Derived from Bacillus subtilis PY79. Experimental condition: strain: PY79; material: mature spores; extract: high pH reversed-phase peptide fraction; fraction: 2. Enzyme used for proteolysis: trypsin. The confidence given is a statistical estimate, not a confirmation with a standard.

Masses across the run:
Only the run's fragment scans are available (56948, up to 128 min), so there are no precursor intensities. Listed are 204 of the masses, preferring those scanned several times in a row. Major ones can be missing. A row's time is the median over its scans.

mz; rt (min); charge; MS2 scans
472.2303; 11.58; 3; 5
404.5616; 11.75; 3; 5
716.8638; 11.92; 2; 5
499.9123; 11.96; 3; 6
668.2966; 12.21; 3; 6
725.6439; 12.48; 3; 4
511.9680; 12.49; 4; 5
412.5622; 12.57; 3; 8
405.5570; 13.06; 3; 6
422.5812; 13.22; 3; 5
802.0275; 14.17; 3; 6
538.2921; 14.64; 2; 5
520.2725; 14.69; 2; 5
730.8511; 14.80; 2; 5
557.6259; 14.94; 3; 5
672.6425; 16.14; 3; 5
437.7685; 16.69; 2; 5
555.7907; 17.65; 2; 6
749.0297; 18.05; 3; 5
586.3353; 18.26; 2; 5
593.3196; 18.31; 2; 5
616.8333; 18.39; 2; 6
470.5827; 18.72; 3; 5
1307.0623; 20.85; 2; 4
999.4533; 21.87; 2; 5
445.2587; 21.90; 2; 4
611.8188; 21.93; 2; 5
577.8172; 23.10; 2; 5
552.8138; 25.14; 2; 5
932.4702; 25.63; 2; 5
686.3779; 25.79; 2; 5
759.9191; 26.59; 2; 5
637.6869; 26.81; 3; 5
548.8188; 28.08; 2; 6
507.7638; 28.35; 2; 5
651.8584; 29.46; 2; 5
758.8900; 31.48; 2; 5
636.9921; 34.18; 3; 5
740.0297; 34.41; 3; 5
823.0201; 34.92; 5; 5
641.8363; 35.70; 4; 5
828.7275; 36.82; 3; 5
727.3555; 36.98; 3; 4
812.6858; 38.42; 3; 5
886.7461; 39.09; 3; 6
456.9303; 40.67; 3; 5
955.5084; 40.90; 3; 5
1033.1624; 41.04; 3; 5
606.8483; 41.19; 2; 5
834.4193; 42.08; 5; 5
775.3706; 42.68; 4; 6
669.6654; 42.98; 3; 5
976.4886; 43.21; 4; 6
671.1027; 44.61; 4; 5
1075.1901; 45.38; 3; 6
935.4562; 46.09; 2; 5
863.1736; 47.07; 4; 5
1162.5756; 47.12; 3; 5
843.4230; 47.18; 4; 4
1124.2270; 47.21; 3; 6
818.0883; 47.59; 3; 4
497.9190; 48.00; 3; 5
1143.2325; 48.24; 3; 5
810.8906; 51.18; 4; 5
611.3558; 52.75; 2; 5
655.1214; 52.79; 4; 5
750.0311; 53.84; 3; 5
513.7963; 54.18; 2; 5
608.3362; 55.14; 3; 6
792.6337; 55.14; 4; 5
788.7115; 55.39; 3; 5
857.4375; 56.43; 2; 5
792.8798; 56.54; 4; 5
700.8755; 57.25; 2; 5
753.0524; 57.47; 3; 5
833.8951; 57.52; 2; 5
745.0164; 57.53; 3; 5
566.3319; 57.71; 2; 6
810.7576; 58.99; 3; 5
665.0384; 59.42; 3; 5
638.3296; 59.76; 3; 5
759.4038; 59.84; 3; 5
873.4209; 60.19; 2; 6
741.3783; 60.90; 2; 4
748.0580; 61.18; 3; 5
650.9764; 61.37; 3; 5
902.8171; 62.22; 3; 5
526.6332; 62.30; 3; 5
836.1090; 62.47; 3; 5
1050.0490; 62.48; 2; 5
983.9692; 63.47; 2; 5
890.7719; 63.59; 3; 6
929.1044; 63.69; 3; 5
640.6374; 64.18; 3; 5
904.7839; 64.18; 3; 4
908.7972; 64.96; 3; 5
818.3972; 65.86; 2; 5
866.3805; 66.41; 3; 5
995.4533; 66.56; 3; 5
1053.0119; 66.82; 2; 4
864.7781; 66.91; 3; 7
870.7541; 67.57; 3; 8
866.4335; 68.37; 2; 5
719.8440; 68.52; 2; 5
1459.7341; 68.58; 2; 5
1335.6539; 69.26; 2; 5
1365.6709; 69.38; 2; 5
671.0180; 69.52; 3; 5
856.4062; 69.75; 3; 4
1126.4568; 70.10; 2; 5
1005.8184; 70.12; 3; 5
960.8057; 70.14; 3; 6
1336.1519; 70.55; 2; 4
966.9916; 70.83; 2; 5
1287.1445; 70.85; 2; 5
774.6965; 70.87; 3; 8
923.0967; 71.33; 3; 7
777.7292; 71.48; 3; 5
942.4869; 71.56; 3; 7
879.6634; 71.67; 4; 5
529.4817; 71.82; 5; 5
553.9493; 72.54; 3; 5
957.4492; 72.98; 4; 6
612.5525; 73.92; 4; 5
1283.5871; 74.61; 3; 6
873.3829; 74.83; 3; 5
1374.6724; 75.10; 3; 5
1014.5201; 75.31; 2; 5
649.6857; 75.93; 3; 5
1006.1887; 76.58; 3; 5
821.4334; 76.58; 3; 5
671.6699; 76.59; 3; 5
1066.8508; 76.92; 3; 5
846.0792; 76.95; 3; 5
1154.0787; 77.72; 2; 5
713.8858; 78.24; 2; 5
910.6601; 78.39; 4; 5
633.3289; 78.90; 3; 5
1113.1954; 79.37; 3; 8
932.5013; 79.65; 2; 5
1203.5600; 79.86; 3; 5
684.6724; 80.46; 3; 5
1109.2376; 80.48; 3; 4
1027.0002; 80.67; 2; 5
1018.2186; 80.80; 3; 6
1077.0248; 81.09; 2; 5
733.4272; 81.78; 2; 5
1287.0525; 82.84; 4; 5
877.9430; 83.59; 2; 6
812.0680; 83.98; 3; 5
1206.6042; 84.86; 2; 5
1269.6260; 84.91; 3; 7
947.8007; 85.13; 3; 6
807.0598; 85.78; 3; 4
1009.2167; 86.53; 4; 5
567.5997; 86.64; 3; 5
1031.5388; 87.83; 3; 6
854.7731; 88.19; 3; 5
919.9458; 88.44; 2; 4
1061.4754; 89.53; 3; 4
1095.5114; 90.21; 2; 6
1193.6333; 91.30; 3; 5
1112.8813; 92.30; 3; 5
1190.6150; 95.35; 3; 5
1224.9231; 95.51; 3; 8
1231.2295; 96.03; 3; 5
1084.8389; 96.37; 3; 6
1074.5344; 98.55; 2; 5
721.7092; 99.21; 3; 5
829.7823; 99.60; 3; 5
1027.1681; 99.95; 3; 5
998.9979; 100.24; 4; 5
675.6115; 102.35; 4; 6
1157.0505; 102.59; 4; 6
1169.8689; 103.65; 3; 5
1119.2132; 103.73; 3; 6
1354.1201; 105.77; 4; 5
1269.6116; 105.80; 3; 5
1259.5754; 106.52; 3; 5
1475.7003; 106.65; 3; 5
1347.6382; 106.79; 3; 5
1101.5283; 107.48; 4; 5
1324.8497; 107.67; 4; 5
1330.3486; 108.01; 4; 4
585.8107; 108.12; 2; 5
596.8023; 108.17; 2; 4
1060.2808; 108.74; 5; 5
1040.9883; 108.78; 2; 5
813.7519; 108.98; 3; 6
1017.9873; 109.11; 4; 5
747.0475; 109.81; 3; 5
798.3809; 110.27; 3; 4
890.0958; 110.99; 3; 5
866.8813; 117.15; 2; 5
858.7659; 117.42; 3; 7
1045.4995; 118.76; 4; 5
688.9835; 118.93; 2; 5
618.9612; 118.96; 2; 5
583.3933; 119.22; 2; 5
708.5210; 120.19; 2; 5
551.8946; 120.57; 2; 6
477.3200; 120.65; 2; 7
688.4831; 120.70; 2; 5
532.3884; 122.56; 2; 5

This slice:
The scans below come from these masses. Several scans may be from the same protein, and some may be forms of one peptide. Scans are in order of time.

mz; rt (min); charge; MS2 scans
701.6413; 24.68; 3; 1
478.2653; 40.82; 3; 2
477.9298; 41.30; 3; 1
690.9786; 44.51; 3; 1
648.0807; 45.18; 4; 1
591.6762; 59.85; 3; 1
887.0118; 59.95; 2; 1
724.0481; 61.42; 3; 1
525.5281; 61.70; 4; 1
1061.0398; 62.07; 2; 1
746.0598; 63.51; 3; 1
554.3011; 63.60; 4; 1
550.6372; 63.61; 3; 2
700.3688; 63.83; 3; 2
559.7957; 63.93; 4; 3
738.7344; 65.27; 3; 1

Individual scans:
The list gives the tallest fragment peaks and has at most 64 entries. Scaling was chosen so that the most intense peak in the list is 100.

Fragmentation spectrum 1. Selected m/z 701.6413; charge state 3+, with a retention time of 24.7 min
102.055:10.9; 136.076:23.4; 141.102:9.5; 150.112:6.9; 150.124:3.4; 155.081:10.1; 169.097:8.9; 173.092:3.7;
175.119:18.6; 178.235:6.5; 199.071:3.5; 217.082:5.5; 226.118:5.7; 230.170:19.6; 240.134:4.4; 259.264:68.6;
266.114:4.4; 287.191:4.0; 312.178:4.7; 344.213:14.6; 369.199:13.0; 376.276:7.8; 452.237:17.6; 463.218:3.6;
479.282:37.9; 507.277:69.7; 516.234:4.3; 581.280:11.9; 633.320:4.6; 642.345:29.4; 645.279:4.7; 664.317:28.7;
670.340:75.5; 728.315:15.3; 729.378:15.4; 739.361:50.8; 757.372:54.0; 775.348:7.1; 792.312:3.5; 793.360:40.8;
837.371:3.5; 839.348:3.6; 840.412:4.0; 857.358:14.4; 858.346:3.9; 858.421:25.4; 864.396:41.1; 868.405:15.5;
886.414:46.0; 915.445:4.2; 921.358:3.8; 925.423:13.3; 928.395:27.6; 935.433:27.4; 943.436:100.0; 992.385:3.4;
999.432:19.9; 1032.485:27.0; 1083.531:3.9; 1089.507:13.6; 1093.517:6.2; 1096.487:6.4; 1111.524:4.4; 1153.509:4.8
Assignment: [+229.1629]-GGYYSEGPAAEM[+15.9949]EM[+15.9949]GHR
Confidence: 0.99
Fragment annotation:
y1	175.119
y2	312.178
y3	369.199
y4	516.234
y5	645.279
y6	792.312
y7	921.358
y8	992.385
b1	287.191
b2	344.213
b3	507.277
b4	670.340
b5	757.372
b6	886.414
b7	943.436
b9	1111.524
y4-CH4SO	452.237
y5-CH4SO	581.280
y6-CH4SO	728.315
y7-CH4SO	857.358
y8-CH4SO	928.395
y9-CH4SO	999.432
y10-CH4SO	1096.487
y11-CH4SO	1153.509
b5-H2O	739.361
b6-H2O	868.405
b7-H2O	925.423
b9-H2O	1093.517
a3	479.282
a4	642.345
a5	729.378
a6	858.421
a7	915.445
a9	1083.531
internal-PA-CO	141.102
internal-GP	155.081
internal-PA	169.097
internal-SE-H2O	199.071
internal-SE	217.082
internal-GPA	226.118
internal-PAA	240.134
imm(E)	102.055
imm(Y)	136.076
whole tag	230.170

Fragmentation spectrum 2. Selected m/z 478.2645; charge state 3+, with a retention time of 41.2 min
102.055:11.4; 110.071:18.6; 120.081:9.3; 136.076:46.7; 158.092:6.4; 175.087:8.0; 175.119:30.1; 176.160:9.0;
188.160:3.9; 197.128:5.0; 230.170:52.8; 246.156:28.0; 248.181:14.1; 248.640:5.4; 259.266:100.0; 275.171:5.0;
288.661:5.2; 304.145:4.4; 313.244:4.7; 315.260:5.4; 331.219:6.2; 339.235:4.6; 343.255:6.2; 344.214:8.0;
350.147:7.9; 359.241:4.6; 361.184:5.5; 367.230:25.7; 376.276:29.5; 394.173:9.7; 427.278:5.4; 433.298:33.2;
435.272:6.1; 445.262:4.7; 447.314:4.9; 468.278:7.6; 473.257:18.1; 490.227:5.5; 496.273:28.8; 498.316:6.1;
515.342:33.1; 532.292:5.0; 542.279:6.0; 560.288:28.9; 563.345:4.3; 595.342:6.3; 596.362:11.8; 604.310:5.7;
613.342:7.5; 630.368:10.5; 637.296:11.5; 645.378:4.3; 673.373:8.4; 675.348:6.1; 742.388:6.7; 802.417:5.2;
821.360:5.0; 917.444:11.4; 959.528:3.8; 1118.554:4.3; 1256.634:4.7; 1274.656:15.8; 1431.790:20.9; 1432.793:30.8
Assignment: [+229.1629]-NESLEDALRR as its M+1 isotope
Confidence: 0.99
Fragment annotation:
y1	175.119
y2	331.219
y4	515.342
y5	630.368
y8	959.528
b1	344.214
b2	473.257
b3	560.288
b4	673.373
b5	802.417
b6	917.444
y1-NH3	158.092
y3-NH3	427.278
y4-NH3	498.316
y5-NH3	613.342
y6-NH3	742.388
b3-H2O	542.279
a2	445.262
a3	532.292
a4	645.378
imm(E)	102.055
whole tag	230.170

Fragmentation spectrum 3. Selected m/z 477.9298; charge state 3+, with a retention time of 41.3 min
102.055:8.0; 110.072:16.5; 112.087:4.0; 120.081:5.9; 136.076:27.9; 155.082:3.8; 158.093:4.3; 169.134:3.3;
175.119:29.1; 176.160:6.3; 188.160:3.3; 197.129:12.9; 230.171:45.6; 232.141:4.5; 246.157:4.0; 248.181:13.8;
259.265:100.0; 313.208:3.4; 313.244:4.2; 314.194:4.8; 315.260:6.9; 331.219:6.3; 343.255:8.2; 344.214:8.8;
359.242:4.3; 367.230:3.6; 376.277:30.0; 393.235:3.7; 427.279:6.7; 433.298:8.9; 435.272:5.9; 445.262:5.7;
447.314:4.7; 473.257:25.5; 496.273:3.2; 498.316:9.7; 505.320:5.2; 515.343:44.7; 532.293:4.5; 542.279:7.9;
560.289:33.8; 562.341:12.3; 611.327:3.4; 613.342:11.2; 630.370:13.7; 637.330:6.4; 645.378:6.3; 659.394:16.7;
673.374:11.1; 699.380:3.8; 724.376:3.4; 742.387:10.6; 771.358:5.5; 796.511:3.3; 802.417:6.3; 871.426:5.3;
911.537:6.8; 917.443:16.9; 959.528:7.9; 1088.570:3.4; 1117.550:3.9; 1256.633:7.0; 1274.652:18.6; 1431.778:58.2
Assignment: [+229.1629]-NESLEDALRR
Confidence: 0.99
Fragment annotation:
y1	175.119
y2	331.219
y4	515.343
y5	630.370
y8	959.528
y9	1088.570
b1	344.214
b2	473.257
b3	560.289
b4	673.374
b5	802.417
b6	917.443
y1-NH3	158.093
y2-H2O	313.208
y2-NH3	314.194
y3-NH3	427.279
y4-NH3	498.316
y5-NH3	613.342
y6-NH3	742.387
b3-H2O	542.279
a2	445.262
a3	532.293
a4	645.378
precursor	1431.778
imm(E)	102.055
imm(R-NH3)	112.087
whole tag	230.171

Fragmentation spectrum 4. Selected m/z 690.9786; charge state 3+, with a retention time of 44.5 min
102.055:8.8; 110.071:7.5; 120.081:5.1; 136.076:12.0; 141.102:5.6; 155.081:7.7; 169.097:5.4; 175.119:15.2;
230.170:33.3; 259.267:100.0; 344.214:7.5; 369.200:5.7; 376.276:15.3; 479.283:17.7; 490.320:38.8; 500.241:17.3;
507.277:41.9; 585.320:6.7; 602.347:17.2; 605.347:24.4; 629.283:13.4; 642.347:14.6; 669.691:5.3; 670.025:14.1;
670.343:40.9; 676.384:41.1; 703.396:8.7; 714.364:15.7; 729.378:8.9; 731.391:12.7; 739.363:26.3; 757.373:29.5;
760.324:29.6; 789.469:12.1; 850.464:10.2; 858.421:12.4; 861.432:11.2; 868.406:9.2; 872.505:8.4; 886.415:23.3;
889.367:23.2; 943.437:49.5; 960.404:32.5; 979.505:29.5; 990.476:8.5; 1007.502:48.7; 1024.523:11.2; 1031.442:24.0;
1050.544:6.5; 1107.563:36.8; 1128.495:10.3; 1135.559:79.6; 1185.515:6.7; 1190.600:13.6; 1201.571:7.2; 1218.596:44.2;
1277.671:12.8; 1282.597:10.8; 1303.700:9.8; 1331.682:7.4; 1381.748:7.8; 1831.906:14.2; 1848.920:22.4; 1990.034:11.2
Relative to scan 1, this peptide measures about 31.99 Da lighter. The peaks in common include that scan's b2, b3, b4, b5, b6, b7, y1 and y3. Shifted by that mass: scan 1's y6 to 760.324, y7 to 889.367, y8 to 960.404.
Assignment: [+229.1629]-GGYYSEGPAAEMEMGHR
Confidence: 0.99
Fragment annotation:
y1	175.119
y3	369.200
y4	500.241
y5	629.283
y6	760.324
y7	889.367
y8	960.404
y9	1031.442
y10	1128.495
y11	1185.515
b2	344.214
b3	507.277
b4	670.343
b5	757.373
b6	886.415
b7	943.437
b5-H2O	739.363
b6-H2O	868.406
a3	479.283
a4	642.347
a5	729.378
a6	858.421
imm(E)	102.055
imm(H)	110.071
imm(Y)	136.076
whole tag	230.170
Looks chimeric with: [+229.1629]-TRDEFEQM[+15.9949]IADNK[+229.1629], charge 3, m/z 691.02; its peaks: y1 376.276, y2 490.320, b3 602.347, y3 605.347, y4 676.384, b4 731.391, y5 789.469, b6 1007.502, b7 1135.559, b8 1282.597

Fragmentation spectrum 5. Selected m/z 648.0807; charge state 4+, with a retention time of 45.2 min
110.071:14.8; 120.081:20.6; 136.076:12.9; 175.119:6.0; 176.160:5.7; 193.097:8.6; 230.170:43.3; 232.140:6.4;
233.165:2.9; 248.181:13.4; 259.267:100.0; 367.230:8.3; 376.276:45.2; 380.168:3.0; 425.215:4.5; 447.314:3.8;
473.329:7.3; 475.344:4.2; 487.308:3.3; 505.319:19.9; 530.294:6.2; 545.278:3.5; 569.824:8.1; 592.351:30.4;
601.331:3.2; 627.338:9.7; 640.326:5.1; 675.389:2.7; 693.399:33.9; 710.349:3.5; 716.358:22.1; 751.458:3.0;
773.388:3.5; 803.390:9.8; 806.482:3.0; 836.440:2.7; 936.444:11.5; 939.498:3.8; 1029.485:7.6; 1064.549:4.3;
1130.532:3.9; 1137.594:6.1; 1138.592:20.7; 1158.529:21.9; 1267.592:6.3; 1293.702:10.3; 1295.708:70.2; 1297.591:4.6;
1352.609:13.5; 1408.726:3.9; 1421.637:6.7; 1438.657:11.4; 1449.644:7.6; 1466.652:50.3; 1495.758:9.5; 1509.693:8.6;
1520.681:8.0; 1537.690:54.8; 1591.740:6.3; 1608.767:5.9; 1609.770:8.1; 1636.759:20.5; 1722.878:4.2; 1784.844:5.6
Assignment: [+229.1629]-HYADSPEEHGNAVFITSEK[+229.1629]
Confidence: 0.99
Fragment annotation:
y1	376.276
y2	505.319
y3	592.351
y4	693.399
y5	806.482
b1	367.230
b2	530.294
b3	601.331
b4	716.358
b5	803.390
b7	1029.485
b8	1158.529
b10	1352.609
b11	1466.652
b12	1537.690
b13	1636.759
y2-H2O	487.308
y4-H2O	675.389
y13-H2O²⁺	836.440
a8	1130.532
a11	1438.657
a12	1509.693
a13	1608.767
internal-HGNA	380.168
imm(H)	110.071
imm(F)	120.081
imm(Y)	136.076
whole tag	230.170
a13 M+1	1609.770

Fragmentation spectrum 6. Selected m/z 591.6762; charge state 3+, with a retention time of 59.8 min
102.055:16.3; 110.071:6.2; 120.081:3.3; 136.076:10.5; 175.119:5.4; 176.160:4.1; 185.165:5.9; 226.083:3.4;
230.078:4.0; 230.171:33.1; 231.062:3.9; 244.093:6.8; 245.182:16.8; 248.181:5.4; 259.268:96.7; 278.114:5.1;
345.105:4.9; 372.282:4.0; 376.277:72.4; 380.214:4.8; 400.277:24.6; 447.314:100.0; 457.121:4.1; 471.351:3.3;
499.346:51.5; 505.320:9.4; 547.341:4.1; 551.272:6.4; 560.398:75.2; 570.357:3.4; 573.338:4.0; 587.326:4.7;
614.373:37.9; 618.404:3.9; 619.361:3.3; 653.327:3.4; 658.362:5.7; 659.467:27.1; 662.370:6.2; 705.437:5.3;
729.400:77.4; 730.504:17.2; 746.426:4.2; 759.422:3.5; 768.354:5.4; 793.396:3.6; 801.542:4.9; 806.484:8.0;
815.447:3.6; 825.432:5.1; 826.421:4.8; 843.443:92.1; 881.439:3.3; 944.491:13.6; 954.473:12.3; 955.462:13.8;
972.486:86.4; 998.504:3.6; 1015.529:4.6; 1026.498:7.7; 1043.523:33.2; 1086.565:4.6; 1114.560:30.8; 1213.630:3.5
Assignment: [+229.1629]-GLVDDNEAAVIAK[+229.1629]
Confidence: 0.99
Fragment annotation:
y1	376.277
y2	447.314
y3	560.398
y4	659.467
y5	730.504
y6	801.542
b2	400.277
b3	499.346
b4	614.373
b5	729.400
b6	843.443
b7	972.486
b8	1043.523
b9	1114.560
b10	1213.630
b6-H2O	825.432
b6-NH3	826.421
b7-H2O	954.473
b7-NH3	955.462
b8-NH3	1026.498
a2	372.282
a3	471.351
a6	815.447
a7	944.491
a8	1015.529
a9	1086.565
internal-NE-H2O	226.083
internal-DN	230.078
internal-DD	231.062
internal-NE	244.093
internal-DDN	345.105
imm(E)	102.055
whole tag	230.171

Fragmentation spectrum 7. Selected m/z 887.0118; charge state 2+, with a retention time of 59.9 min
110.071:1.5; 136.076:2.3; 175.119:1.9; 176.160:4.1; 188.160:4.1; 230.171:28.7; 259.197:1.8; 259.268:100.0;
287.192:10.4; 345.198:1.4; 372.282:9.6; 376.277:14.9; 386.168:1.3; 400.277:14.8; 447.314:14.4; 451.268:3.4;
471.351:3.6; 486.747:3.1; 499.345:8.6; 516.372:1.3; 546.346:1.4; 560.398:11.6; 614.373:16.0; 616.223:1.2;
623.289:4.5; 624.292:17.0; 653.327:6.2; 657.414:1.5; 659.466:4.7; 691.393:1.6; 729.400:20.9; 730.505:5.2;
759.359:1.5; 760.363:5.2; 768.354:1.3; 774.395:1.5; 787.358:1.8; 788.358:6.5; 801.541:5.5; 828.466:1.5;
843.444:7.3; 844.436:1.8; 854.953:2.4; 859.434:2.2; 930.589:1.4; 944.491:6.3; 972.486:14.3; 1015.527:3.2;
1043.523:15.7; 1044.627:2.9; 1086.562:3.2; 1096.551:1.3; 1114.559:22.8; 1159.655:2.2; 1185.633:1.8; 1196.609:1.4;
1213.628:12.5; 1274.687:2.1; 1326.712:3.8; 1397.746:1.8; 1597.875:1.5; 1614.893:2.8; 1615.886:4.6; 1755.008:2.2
The same neutral mass as scan 6, at another charge and at about the same time. Shared peaks include scan 6's b9, b10, y1, y2, y3, y4, y5 and y6.
Assignment: [+229.1629]-GLVDDNEAAVIAK[+229.1629]
Confidence: 0.99
Fragment annotation:
y1	376.277
y2	447.314
y3	560.398
y4	659.466
y5	730.505
y6	801.541
y7	930.589
y8	1044.627
y9	1159.655
y10	1274.687
b1	287.192
b2	400.277
b3	499.345
b4	614.373
b5	729.400
b6	843.444
b7	972.486
b8	1043.523
b9	1114.559
b10	1213.628
b11	1326.712
b12	1397.746
b9-H2O	1096.551
b10-NH3	1196.609
a1	259.197
a2	372.282
a3	471.351
a7	944.491
a8	1015.527
a9	1086.562
a10	1185.633
internal-NEAA	386.168
whole tag	230.171

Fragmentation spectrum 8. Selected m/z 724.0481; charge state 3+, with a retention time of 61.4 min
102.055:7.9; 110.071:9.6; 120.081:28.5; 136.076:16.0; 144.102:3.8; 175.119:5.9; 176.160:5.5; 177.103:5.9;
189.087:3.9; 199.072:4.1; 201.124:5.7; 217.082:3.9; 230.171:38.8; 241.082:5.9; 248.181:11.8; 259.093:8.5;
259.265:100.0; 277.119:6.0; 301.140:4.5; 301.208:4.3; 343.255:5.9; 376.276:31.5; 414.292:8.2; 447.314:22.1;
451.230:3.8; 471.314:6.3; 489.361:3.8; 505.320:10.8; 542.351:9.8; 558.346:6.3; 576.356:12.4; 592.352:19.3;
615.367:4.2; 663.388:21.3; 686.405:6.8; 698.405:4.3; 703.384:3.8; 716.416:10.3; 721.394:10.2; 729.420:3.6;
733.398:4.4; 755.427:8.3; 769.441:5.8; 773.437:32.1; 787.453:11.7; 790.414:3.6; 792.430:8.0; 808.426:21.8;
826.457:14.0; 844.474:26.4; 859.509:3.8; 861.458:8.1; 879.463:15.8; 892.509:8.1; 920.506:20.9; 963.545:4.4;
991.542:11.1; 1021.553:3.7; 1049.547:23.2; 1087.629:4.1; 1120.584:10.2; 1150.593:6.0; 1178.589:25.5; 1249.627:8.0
Assignment: [+229.1629]-LQSGTGFEELSESEK[+229.1629]A
Confidence: 0.99
Fragment annotation:
y2	447.314
y3	576.356
y4	663.388
y5	792.430
y6	879.463
b1	343.255
b2	471.314
b3	558.346
b4	615.367
b5	716.416
b6	773.437
b7	920.506
b8	1049.547
b9	1178.589
y6-H2O	861.458
b5-H2O	698.405
b6-H2O	755.427
a7	892.509
a8	1021.553
a9	1150.593
internal-ESEK[+229.1629]	703.384
imm(E)	102.055
imm(F)	120.081
whole tag	230.171

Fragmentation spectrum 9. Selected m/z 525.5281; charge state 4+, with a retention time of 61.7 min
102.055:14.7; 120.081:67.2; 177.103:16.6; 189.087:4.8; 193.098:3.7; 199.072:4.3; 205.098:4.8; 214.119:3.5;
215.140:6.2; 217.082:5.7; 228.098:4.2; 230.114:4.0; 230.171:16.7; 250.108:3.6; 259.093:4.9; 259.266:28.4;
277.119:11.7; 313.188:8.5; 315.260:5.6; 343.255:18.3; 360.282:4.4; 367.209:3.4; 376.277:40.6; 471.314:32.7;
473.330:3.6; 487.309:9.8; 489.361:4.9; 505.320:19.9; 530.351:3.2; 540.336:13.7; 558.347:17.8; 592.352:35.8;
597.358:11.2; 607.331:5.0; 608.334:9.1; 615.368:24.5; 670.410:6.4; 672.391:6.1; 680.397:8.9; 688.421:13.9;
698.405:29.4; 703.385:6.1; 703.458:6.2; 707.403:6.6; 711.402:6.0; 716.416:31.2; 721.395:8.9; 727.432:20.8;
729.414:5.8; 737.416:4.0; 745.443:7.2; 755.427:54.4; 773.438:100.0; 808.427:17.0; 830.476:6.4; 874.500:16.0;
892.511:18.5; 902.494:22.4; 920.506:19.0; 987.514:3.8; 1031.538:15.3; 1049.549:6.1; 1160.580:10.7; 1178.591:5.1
Relative to scan 8, the neutral mass is about 71.04 Da lighter. Shared peaks include scan 8's b2, b3, b4, b5, b6, b7, b8 and b9. Shifted by that mass: scan 8's y2 to 376.277 (y1 here), y3 to 505.320 (y2 here), y4 to 592.352 (y3 here), y5 to 721.395 (y4 here), y6 to 808.427 (y5 here).
Assignment: [+229.1629]-LQSGTGFEELSESEK[+229.1629]
Confidence: 0.99
Fragment annotation:
y1	376.277
y2	505.320
y3	592.352
y4	721.395
y5	808.427
b1	343.255
b2	471.314
b3	558.347
b4	615.368
b5	716.416
b6	773.438
b7	920.506
b8	1049.549
b9	1178.591
y2-H2O	487.309
y4-H2O	703.385
b3-H2O	540.336
b4-H2O	597.358
b5-H2O	698.405
b6-H2O	755.427
b7-H2O	902.494
b8-H2O	1031.538
b9-H2O	1160.580
a1	315.260
a3	530.351
a5	688.421
a6	745.443
a7	892.511
internal-GF-CO	177.103
internal-SE-CO	189.087
internal-SE-H2O	199.072
internal-GF	205.098
internal-SE	217.082
internal-EE	259.093
internal-FE	277.119
imm(E)	102.055
imm(F)	120.081
whole tag	230.171

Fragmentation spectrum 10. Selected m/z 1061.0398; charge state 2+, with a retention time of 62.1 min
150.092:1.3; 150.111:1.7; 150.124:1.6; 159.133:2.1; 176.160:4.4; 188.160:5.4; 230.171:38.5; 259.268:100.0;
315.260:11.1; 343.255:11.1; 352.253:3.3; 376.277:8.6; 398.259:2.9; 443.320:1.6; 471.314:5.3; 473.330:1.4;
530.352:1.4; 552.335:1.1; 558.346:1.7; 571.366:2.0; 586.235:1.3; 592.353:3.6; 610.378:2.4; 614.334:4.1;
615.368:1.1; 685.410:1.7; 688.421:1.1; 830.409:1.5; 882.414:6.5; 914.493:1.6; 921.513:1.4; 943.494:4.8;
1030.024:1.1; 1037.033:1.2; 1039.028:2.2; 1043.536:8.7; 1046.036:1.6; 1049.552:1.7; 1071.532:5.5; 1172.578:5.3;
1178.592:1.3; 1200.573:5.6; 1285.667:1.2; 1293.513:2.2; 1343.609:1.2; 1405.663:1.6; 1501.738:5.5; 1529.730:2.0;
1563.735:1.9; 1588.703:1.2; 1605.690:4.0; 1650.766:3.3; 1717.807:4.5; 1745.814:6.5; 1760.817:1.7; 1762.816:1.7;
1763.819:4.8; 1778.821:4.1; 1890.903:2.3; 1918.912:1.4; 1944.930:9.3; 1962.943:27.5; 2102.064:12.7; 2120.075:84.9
Relative to scan 9, this peptide measures about 21.98 Da heavier. The peaks in common include that scan's b1, b2, b3, b4, y1 and y3. Moved by the same mass: scan 9's b8 to 1071.532, b9 to 1200.573.
Assignment: [+229.1629]-LQSGTGFEELSESEK[+229.1629] and a sodium ion in place of a proton (+21.982 Da), position not fixed by the fragments
Confidence: 0.90
Fragment annotation:
y1	376.277
y3	592.353
y6	921.513
y10	1405.663
y12	1563.735
y13	1650.766
y14	1778.821
b1	343.255
b2	471.314
b3	558.346
b4	615.368
b8	1071.532
b9	1200.573
b12	1529.730
b14	1745.814
y14-H2O	1760.817
a1	315.260
a2	443.320
a3	530.352
a8	1043.536
a9	1172.578
a12	1501.738
a14	1717.807
whole tag	230.171

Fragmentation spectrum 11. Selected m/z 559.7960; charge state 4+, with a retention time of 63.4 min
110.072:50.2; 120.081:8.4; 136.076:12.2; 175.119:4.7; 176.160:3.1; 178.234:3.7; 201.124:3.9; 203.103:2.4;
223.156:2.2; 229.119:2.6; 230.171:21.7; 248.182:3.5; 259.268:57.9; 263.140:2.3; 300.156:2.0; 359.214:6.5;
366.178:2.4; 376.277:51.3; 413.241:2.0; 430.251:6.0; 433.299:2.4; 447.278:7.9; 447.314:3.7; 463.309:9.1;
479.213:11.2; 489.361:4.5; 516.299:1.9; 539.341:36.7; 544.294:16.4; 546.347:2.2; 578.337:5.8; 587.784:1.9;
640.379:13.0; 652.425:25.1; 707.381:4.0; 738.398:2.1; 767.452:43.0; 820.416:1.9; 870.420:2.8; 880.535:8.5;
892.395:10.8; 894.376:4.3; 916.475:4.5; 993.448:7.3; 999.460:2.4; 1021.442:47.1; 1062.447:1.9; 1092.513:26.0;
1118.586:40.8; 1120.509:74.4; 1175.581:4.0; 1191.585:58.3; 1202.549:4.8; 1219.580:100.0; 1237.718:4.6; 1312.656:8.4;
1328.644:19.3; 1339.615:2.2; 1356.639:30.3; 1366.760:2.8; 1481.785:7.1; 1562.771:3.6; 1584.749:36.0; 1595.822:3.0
Assignment: no reliable match

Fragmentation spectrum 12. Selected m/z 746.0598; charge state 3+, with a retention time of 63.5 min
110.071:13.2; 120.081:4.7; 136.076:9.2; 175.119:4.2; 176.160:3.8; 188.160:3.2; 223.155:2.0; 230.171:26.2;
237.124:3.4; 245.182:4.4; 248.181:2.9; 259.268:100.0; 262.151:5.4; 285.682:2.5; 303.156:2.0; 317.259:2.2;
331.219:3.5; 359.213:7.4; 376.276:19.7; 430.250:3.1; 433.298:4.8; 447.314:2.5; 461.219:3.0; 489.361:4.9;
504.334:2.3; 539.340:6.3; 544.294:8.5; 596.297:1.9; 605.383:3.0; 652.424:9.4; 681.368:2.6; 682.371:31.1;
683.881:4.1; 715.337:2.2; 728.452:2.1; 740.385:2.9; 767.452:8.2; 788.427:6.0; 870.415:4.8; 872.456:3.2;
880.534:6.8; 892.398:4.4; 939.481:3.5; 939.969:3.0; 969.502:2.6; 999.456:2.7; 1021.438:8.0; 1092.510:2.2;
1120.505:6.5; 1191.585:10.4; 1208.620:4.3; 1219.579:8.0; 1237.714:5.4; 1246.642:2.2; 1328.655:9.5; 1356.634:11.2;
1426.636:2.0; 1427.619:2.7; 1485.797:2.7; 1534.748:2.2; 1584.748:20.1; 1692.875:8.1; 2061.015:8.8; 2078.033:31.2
Assignment: unidentified

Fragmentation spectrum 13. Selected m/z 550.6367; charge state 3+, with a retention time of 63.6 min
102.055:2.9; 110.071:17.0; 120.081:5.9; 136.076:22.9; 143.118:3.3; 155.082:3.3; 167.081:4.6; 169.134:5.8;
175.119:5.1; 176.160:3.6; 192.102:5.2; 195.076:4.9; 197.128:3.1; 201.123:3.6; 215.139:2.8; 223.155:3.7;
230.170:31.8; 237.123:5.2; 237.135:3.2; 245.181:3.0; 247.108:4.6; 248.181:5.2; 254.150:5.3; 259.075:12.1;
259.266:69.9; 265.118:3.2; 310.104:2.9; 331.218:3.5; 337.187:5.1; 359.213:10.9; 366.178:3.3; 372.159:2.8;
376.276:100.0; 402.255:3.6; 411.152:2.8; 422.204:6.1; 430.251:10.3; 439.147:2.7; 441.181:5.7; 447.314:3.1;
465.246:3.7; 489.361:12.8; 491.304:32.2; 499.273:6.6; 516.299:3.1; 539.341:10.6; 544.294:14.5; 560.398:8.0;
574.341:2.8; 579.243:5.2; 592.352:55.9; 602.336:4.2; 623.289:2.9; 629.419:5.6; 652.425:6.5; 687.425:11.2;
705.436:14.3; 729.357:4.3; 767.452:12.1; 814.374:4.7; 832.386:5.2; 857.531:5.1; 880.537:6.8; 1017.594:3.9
Assignment: YTEQGPVGLLTDK[+229.1629]
Confidence: 0.99
Fragment annotation:
y1	376.276
y2	491.304
y3	592.352
y4	705.436
b2	265.118
b5	579.243
b8	832.386
y3-H2O	574.341
y4-H2O	687.425
y6-H2O	857.531
b2-H2O	247.108
b8-H2O	814.374
a2	237.123
internal-GP	155.082
internal-PV-CO	169.134
internal-PV	197.128
internal-LT	215.139
internal-GPV	254.150
imm(E)	102.055
imm(Y)	136.076
whole tag	230.170

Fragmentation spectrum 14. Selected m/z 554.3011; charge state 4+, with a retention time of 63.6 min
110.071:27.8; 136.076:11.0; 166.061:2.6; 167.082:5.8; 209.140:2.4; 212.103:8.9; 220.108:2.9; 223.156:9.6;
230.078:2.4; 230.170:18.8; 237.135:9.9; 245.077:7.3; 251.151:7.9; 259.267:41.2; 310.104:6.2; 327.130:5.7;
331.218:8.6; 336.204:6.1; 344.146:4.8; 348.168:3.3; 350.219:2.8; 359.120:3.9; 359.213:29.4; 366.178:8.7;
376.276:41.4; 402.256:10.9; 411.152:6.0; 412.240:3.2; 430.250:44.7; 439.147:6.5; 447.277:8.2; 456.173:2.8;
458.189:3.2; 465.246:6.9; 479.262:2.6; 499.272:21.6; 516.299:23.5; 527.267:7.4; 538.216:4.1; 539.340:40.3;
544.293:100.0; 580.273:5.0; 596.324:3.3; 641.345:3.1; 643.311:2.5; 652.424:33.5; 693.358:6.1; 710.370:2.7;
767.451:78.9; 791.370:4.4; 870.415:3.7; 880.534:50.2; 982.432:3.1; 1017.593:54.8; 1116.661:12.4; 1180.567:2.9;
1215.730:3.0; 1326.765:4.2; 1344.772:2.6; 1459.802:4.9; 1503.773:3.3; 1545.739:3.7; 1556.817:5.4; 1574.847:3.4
Assignment: [+229.1629]-EANPNDEVVHIDLYK[+229.1629]
Confidence: 0.99
Fragment annotation:
y1	376.276
y2	539.340
y3	652.424
y4	767.451
y5	880.534
y6	1017.593
y7	1116.661
y8	1215.730
y9	1344.772
y10	1459.802
b1	359.213
b2	430.250
b3	544.293
b4	641.345
b6	870.415
y9-H2O	1326.765
y11-NH3	1556.817
b2-H2O	412.240
b3-NH3	527.267
b7-NH3	982.432
b9-NH3	1180.567
b12-NH3	1545.739
a1	331.218
a2	402.256
a3	516.299
internal-VH-CO	209.140
internal-NP	212.103
internal-HI-CO	223.156
internal-ND	230.078
internal-VH	237.135
internal-DE	245.077
internal-HI	251.151
internal-PND	327.130
internal-VVH	336.204
internal-DEV	344.146
internal-VHI	350.219
internal-NDE	359.120
internal-HID	366.178
internal-PNDE	456.173
internal-NDEV	458.189
internal-EVVH	465.246
internal-HIDL	479.262
imm(H)	110.071
imm(Y)	136.076
whole tag	230.170

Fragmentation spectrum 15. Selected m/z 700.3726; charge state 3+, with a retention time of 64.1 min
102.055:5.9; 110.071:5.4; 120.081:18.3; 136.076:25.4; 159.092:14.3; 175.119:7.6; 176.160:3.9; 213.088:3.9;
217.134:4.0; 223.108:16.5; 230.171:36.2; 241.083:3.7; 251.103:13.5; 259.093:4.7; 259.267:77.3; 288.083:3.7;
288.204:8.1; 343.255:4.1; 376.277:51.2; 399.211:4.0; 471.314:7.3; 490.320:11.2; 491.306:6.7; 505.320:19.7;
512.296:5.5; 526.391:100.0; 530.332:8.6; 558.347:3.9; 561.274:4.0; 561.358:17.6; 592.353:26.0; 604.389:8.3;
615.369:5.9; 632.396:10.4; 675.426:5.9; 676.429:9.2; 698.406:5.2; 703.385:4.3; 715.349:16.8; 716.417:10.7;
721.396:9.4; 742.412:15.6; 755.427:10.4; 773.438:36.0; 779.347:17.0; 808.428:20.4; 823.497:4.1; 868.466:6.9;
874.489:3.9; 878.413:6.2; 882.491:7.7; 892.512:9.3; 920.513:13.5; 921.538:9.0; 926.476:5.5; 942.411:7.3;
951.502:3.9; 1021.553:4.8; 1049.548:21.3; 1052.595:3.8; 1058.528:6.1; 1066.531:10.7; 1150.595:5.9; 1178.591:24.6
Same neutral mass as scan 9, in a different charge state, but 2 min later. Shared peaks include that scan's b7, b8, b9, y1, y2, y3, y4 and y5.
Assignment: [+229.1629]-LQSGTGFEELSESEK[+229.1629]
Confidence: 0.90
Fragment annotation:
y1	376.277
y2	505.320
y3	592.353
y4	721.396
y5	808.428
b1	343.255
b2	471.314
b3	558.347
b4	615.369
b5	716.417
b6	773.438
b7	920.513
b8	1049.548
b9	1178.591
y4-H2O	703.385
b5-H2O	698.406
b6-H2O	755.427
a7	892.512
a8	1021.553
a9	1150.595
imm(E)	102.055
imm(F)	120.081
whole tag	230.171

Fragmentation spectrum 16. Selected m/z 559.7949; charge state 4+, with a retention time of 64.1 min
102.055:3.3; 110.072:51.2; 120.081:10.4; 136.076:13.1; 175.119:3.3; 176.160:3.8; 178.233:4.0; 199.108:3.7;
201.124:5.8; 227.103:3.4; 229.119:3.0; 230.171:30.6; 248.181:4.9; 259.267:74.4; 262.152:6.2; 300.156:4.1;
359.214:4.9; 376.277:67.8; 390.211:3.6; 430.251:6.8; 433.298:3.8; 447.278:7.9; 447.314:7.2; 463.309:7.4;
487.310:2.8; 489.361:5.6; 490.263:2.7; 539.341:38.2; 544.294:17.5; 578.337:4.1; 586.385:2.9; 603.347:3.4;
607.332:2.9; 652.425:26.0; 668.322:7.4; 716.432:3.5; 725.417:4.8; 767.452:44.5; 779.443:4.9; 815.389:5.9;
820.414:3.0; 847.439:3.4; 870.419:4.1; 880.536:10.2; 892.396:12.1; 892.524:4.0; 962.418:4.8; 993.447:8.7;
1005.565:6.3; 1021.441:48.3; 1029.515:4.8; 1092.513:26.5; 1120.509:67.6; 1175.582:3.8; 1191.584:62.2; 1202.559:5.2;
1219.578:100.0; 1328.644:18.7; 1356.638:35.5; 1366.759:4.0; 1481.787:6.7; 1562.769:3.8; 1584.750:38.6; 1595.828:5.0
Relative to scan 14, the neutral mass is about 21.98 Da heavier. The peaks in common include that scan's b2, b3, b6, y1, y2, y3, y4 and y5. Shifted by that mass: that scan's y9 to 1366.759, y10 to 1481.787.
Assignment: [+229.1629]-EANPNDEVVHIDLYK[+229.1629] and a sodium ion in place of a proton (+21.982 Da), position not fixed by the fragments
Confidence: 0.90
Fragment annotation:
y1	376.277
y2	539.341
y3	652.425
y4	767.452
y5	880.536
y9	1366.759
y10	1481.787
y11	1595.828
b1	359.214
b2	430.251
b3	544.294
b6	870.419
b7	1021.441
b8	1120.509
b9	1219.578
b10	1356.638
b12	1584.750
b9-NH3	1202.559
a7	993.447
a8	1092.513
a9	1191.584
a10	1328.644
internal-ID-CO	201.124
internal-ID	229.119
imm(E)	102.055
imm(H)	110.072
imm(Y)	136.076
whole tag	230.171

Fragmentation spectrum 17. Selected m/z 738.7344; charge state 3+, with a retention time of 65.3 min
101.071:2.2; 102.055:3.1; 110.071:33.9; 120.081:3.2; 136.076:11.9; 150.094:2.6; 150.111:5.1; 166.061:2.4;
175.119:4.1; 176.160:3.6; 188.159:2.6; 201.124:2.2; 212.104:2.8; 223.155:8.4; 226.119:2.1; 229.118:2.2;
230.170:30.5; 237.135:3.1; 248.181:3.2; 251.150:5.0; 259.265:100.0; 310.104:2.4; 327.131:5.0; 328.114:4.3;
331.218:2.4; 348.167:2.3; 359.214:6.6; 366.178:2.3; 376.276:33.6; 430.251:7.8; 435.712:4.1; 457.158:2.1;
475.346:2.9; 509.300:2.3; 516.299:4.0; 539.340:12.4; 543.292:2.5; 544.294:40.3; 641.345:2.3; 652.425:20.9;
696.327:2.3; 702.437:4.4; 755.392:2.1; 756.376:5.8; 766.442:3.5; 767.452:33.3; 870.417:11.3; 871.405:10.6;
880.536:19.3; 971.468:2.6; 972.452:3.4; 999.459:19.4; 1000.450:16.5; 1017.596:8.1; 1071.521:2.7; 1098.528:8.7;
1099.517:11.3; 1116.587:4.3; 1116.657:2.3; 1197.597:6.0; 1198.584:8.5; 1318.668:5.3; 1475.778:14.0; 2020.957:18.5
The same neutral mass as scan 14, in a different charge state, but 2 min later. Recurring here: that scan's b6, y1, y2, y3, y4, y5, y6 and y7.
Assignment: [+229.1629]-EANPNDEVVHIDLYK[+229.1629]
Confidence: 0.99
Fragment annotation:
y1	376.276
y2	539.340
y3	652.425
y4	767.452
y5	880.536
y6	1017.596
y6²⁺	509.300
y7	1116.657
b1	359.214
b2	430.251
b3	544.294
b4	641.345
b5	755.392
b6	870.417
b7	999.459
b8	1098.528
b9	1197.597
a1	331.218
a3	516.299
a7	971.468
internal-EV-CO	201.124
internal-NP	212.104
internal-HI-CO	223.155
internal-EV	229.118
internal-VH	237.135
internal-HI	251.150
internal-PND	327.131
internal-HID	366.178
imm(E)	102.055
imm(H)	110.071
imm(Y)	136.076
whole tag	230.170

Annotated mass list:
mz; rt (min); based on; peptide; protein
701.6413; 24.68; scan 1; [+229.1629]-GGYYSEGPAAEM[+15.9949]EM[+15.9949]GHR; azoR2
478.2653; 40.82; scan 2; [+229.1629]-NESLEDALRR as its M+1 isotope; rpsU
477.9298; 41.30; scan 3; [+229.1629]-NESLEDALRR; rpsU
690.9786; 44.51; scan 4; [+229.1629]-GGYYSEGPAAEMEMGHR; azoR2
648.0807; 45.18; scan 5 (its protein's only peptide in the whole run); [+229.1629]-HYADSPEEHGNAVFITSEK[+229.1629]; tilS (rests on one peptide)
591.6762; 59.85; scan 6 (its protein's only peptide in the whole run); [+229.1629]-GLVDDNEAAVIAK[+229.1629]; cccB (rests on one peptide)
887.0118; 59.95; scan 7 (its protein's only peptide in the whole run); [+229.1629]-GLVDDNEAAVIAK[+229.1629]; cccB (rests on one peptide)
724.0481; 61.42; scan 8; [+229.1629]-LQSGTGFEELSESEK[+229.1629]A; azoR2
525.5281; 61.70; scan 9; [+229.1629]-LQSGTGFEELSESEK[+229.1629]; azoR2
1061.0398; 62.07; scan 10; [+229.1629]-LQSGTGFEELSESEK[+229.1629] + a sodium ion in place of a proton (+21.982 Da) (site open); azoR2
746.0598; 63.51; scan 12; unlabelled; -
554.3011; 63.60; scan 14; [+229.1629]-EANPNDEVVHIDLYK[+229.1629]; azoR2
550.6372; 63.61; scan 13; YTEQGPVGLLTDK[+229.1629]; azoR2
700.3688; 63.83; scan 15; [+229.1629]-LQSGTGFEELSESEK[+229.1629]; azoR2
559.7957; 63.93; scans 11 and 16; [+229.1629]-EANPNDEVVHIDLYK[+229.1629] with a sodium ion in place of a proton (+21.982 Da); the site is not settled; azoR2
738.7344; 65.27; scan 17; [+229.1629]-EANPNDEVVHIDLYK[+229.1629]; azoR2

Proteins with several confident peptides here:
- Scans 1, 4, 8, 9, 10, 13, 14, 15, 16 and 17: 5 peptides of FMN-dependent NADH:quinone oxidoreductase 2 (azoR2, O32224). These scans cover residues 32-46, 63-78, 127-139 and 148-164 of its 211 residues.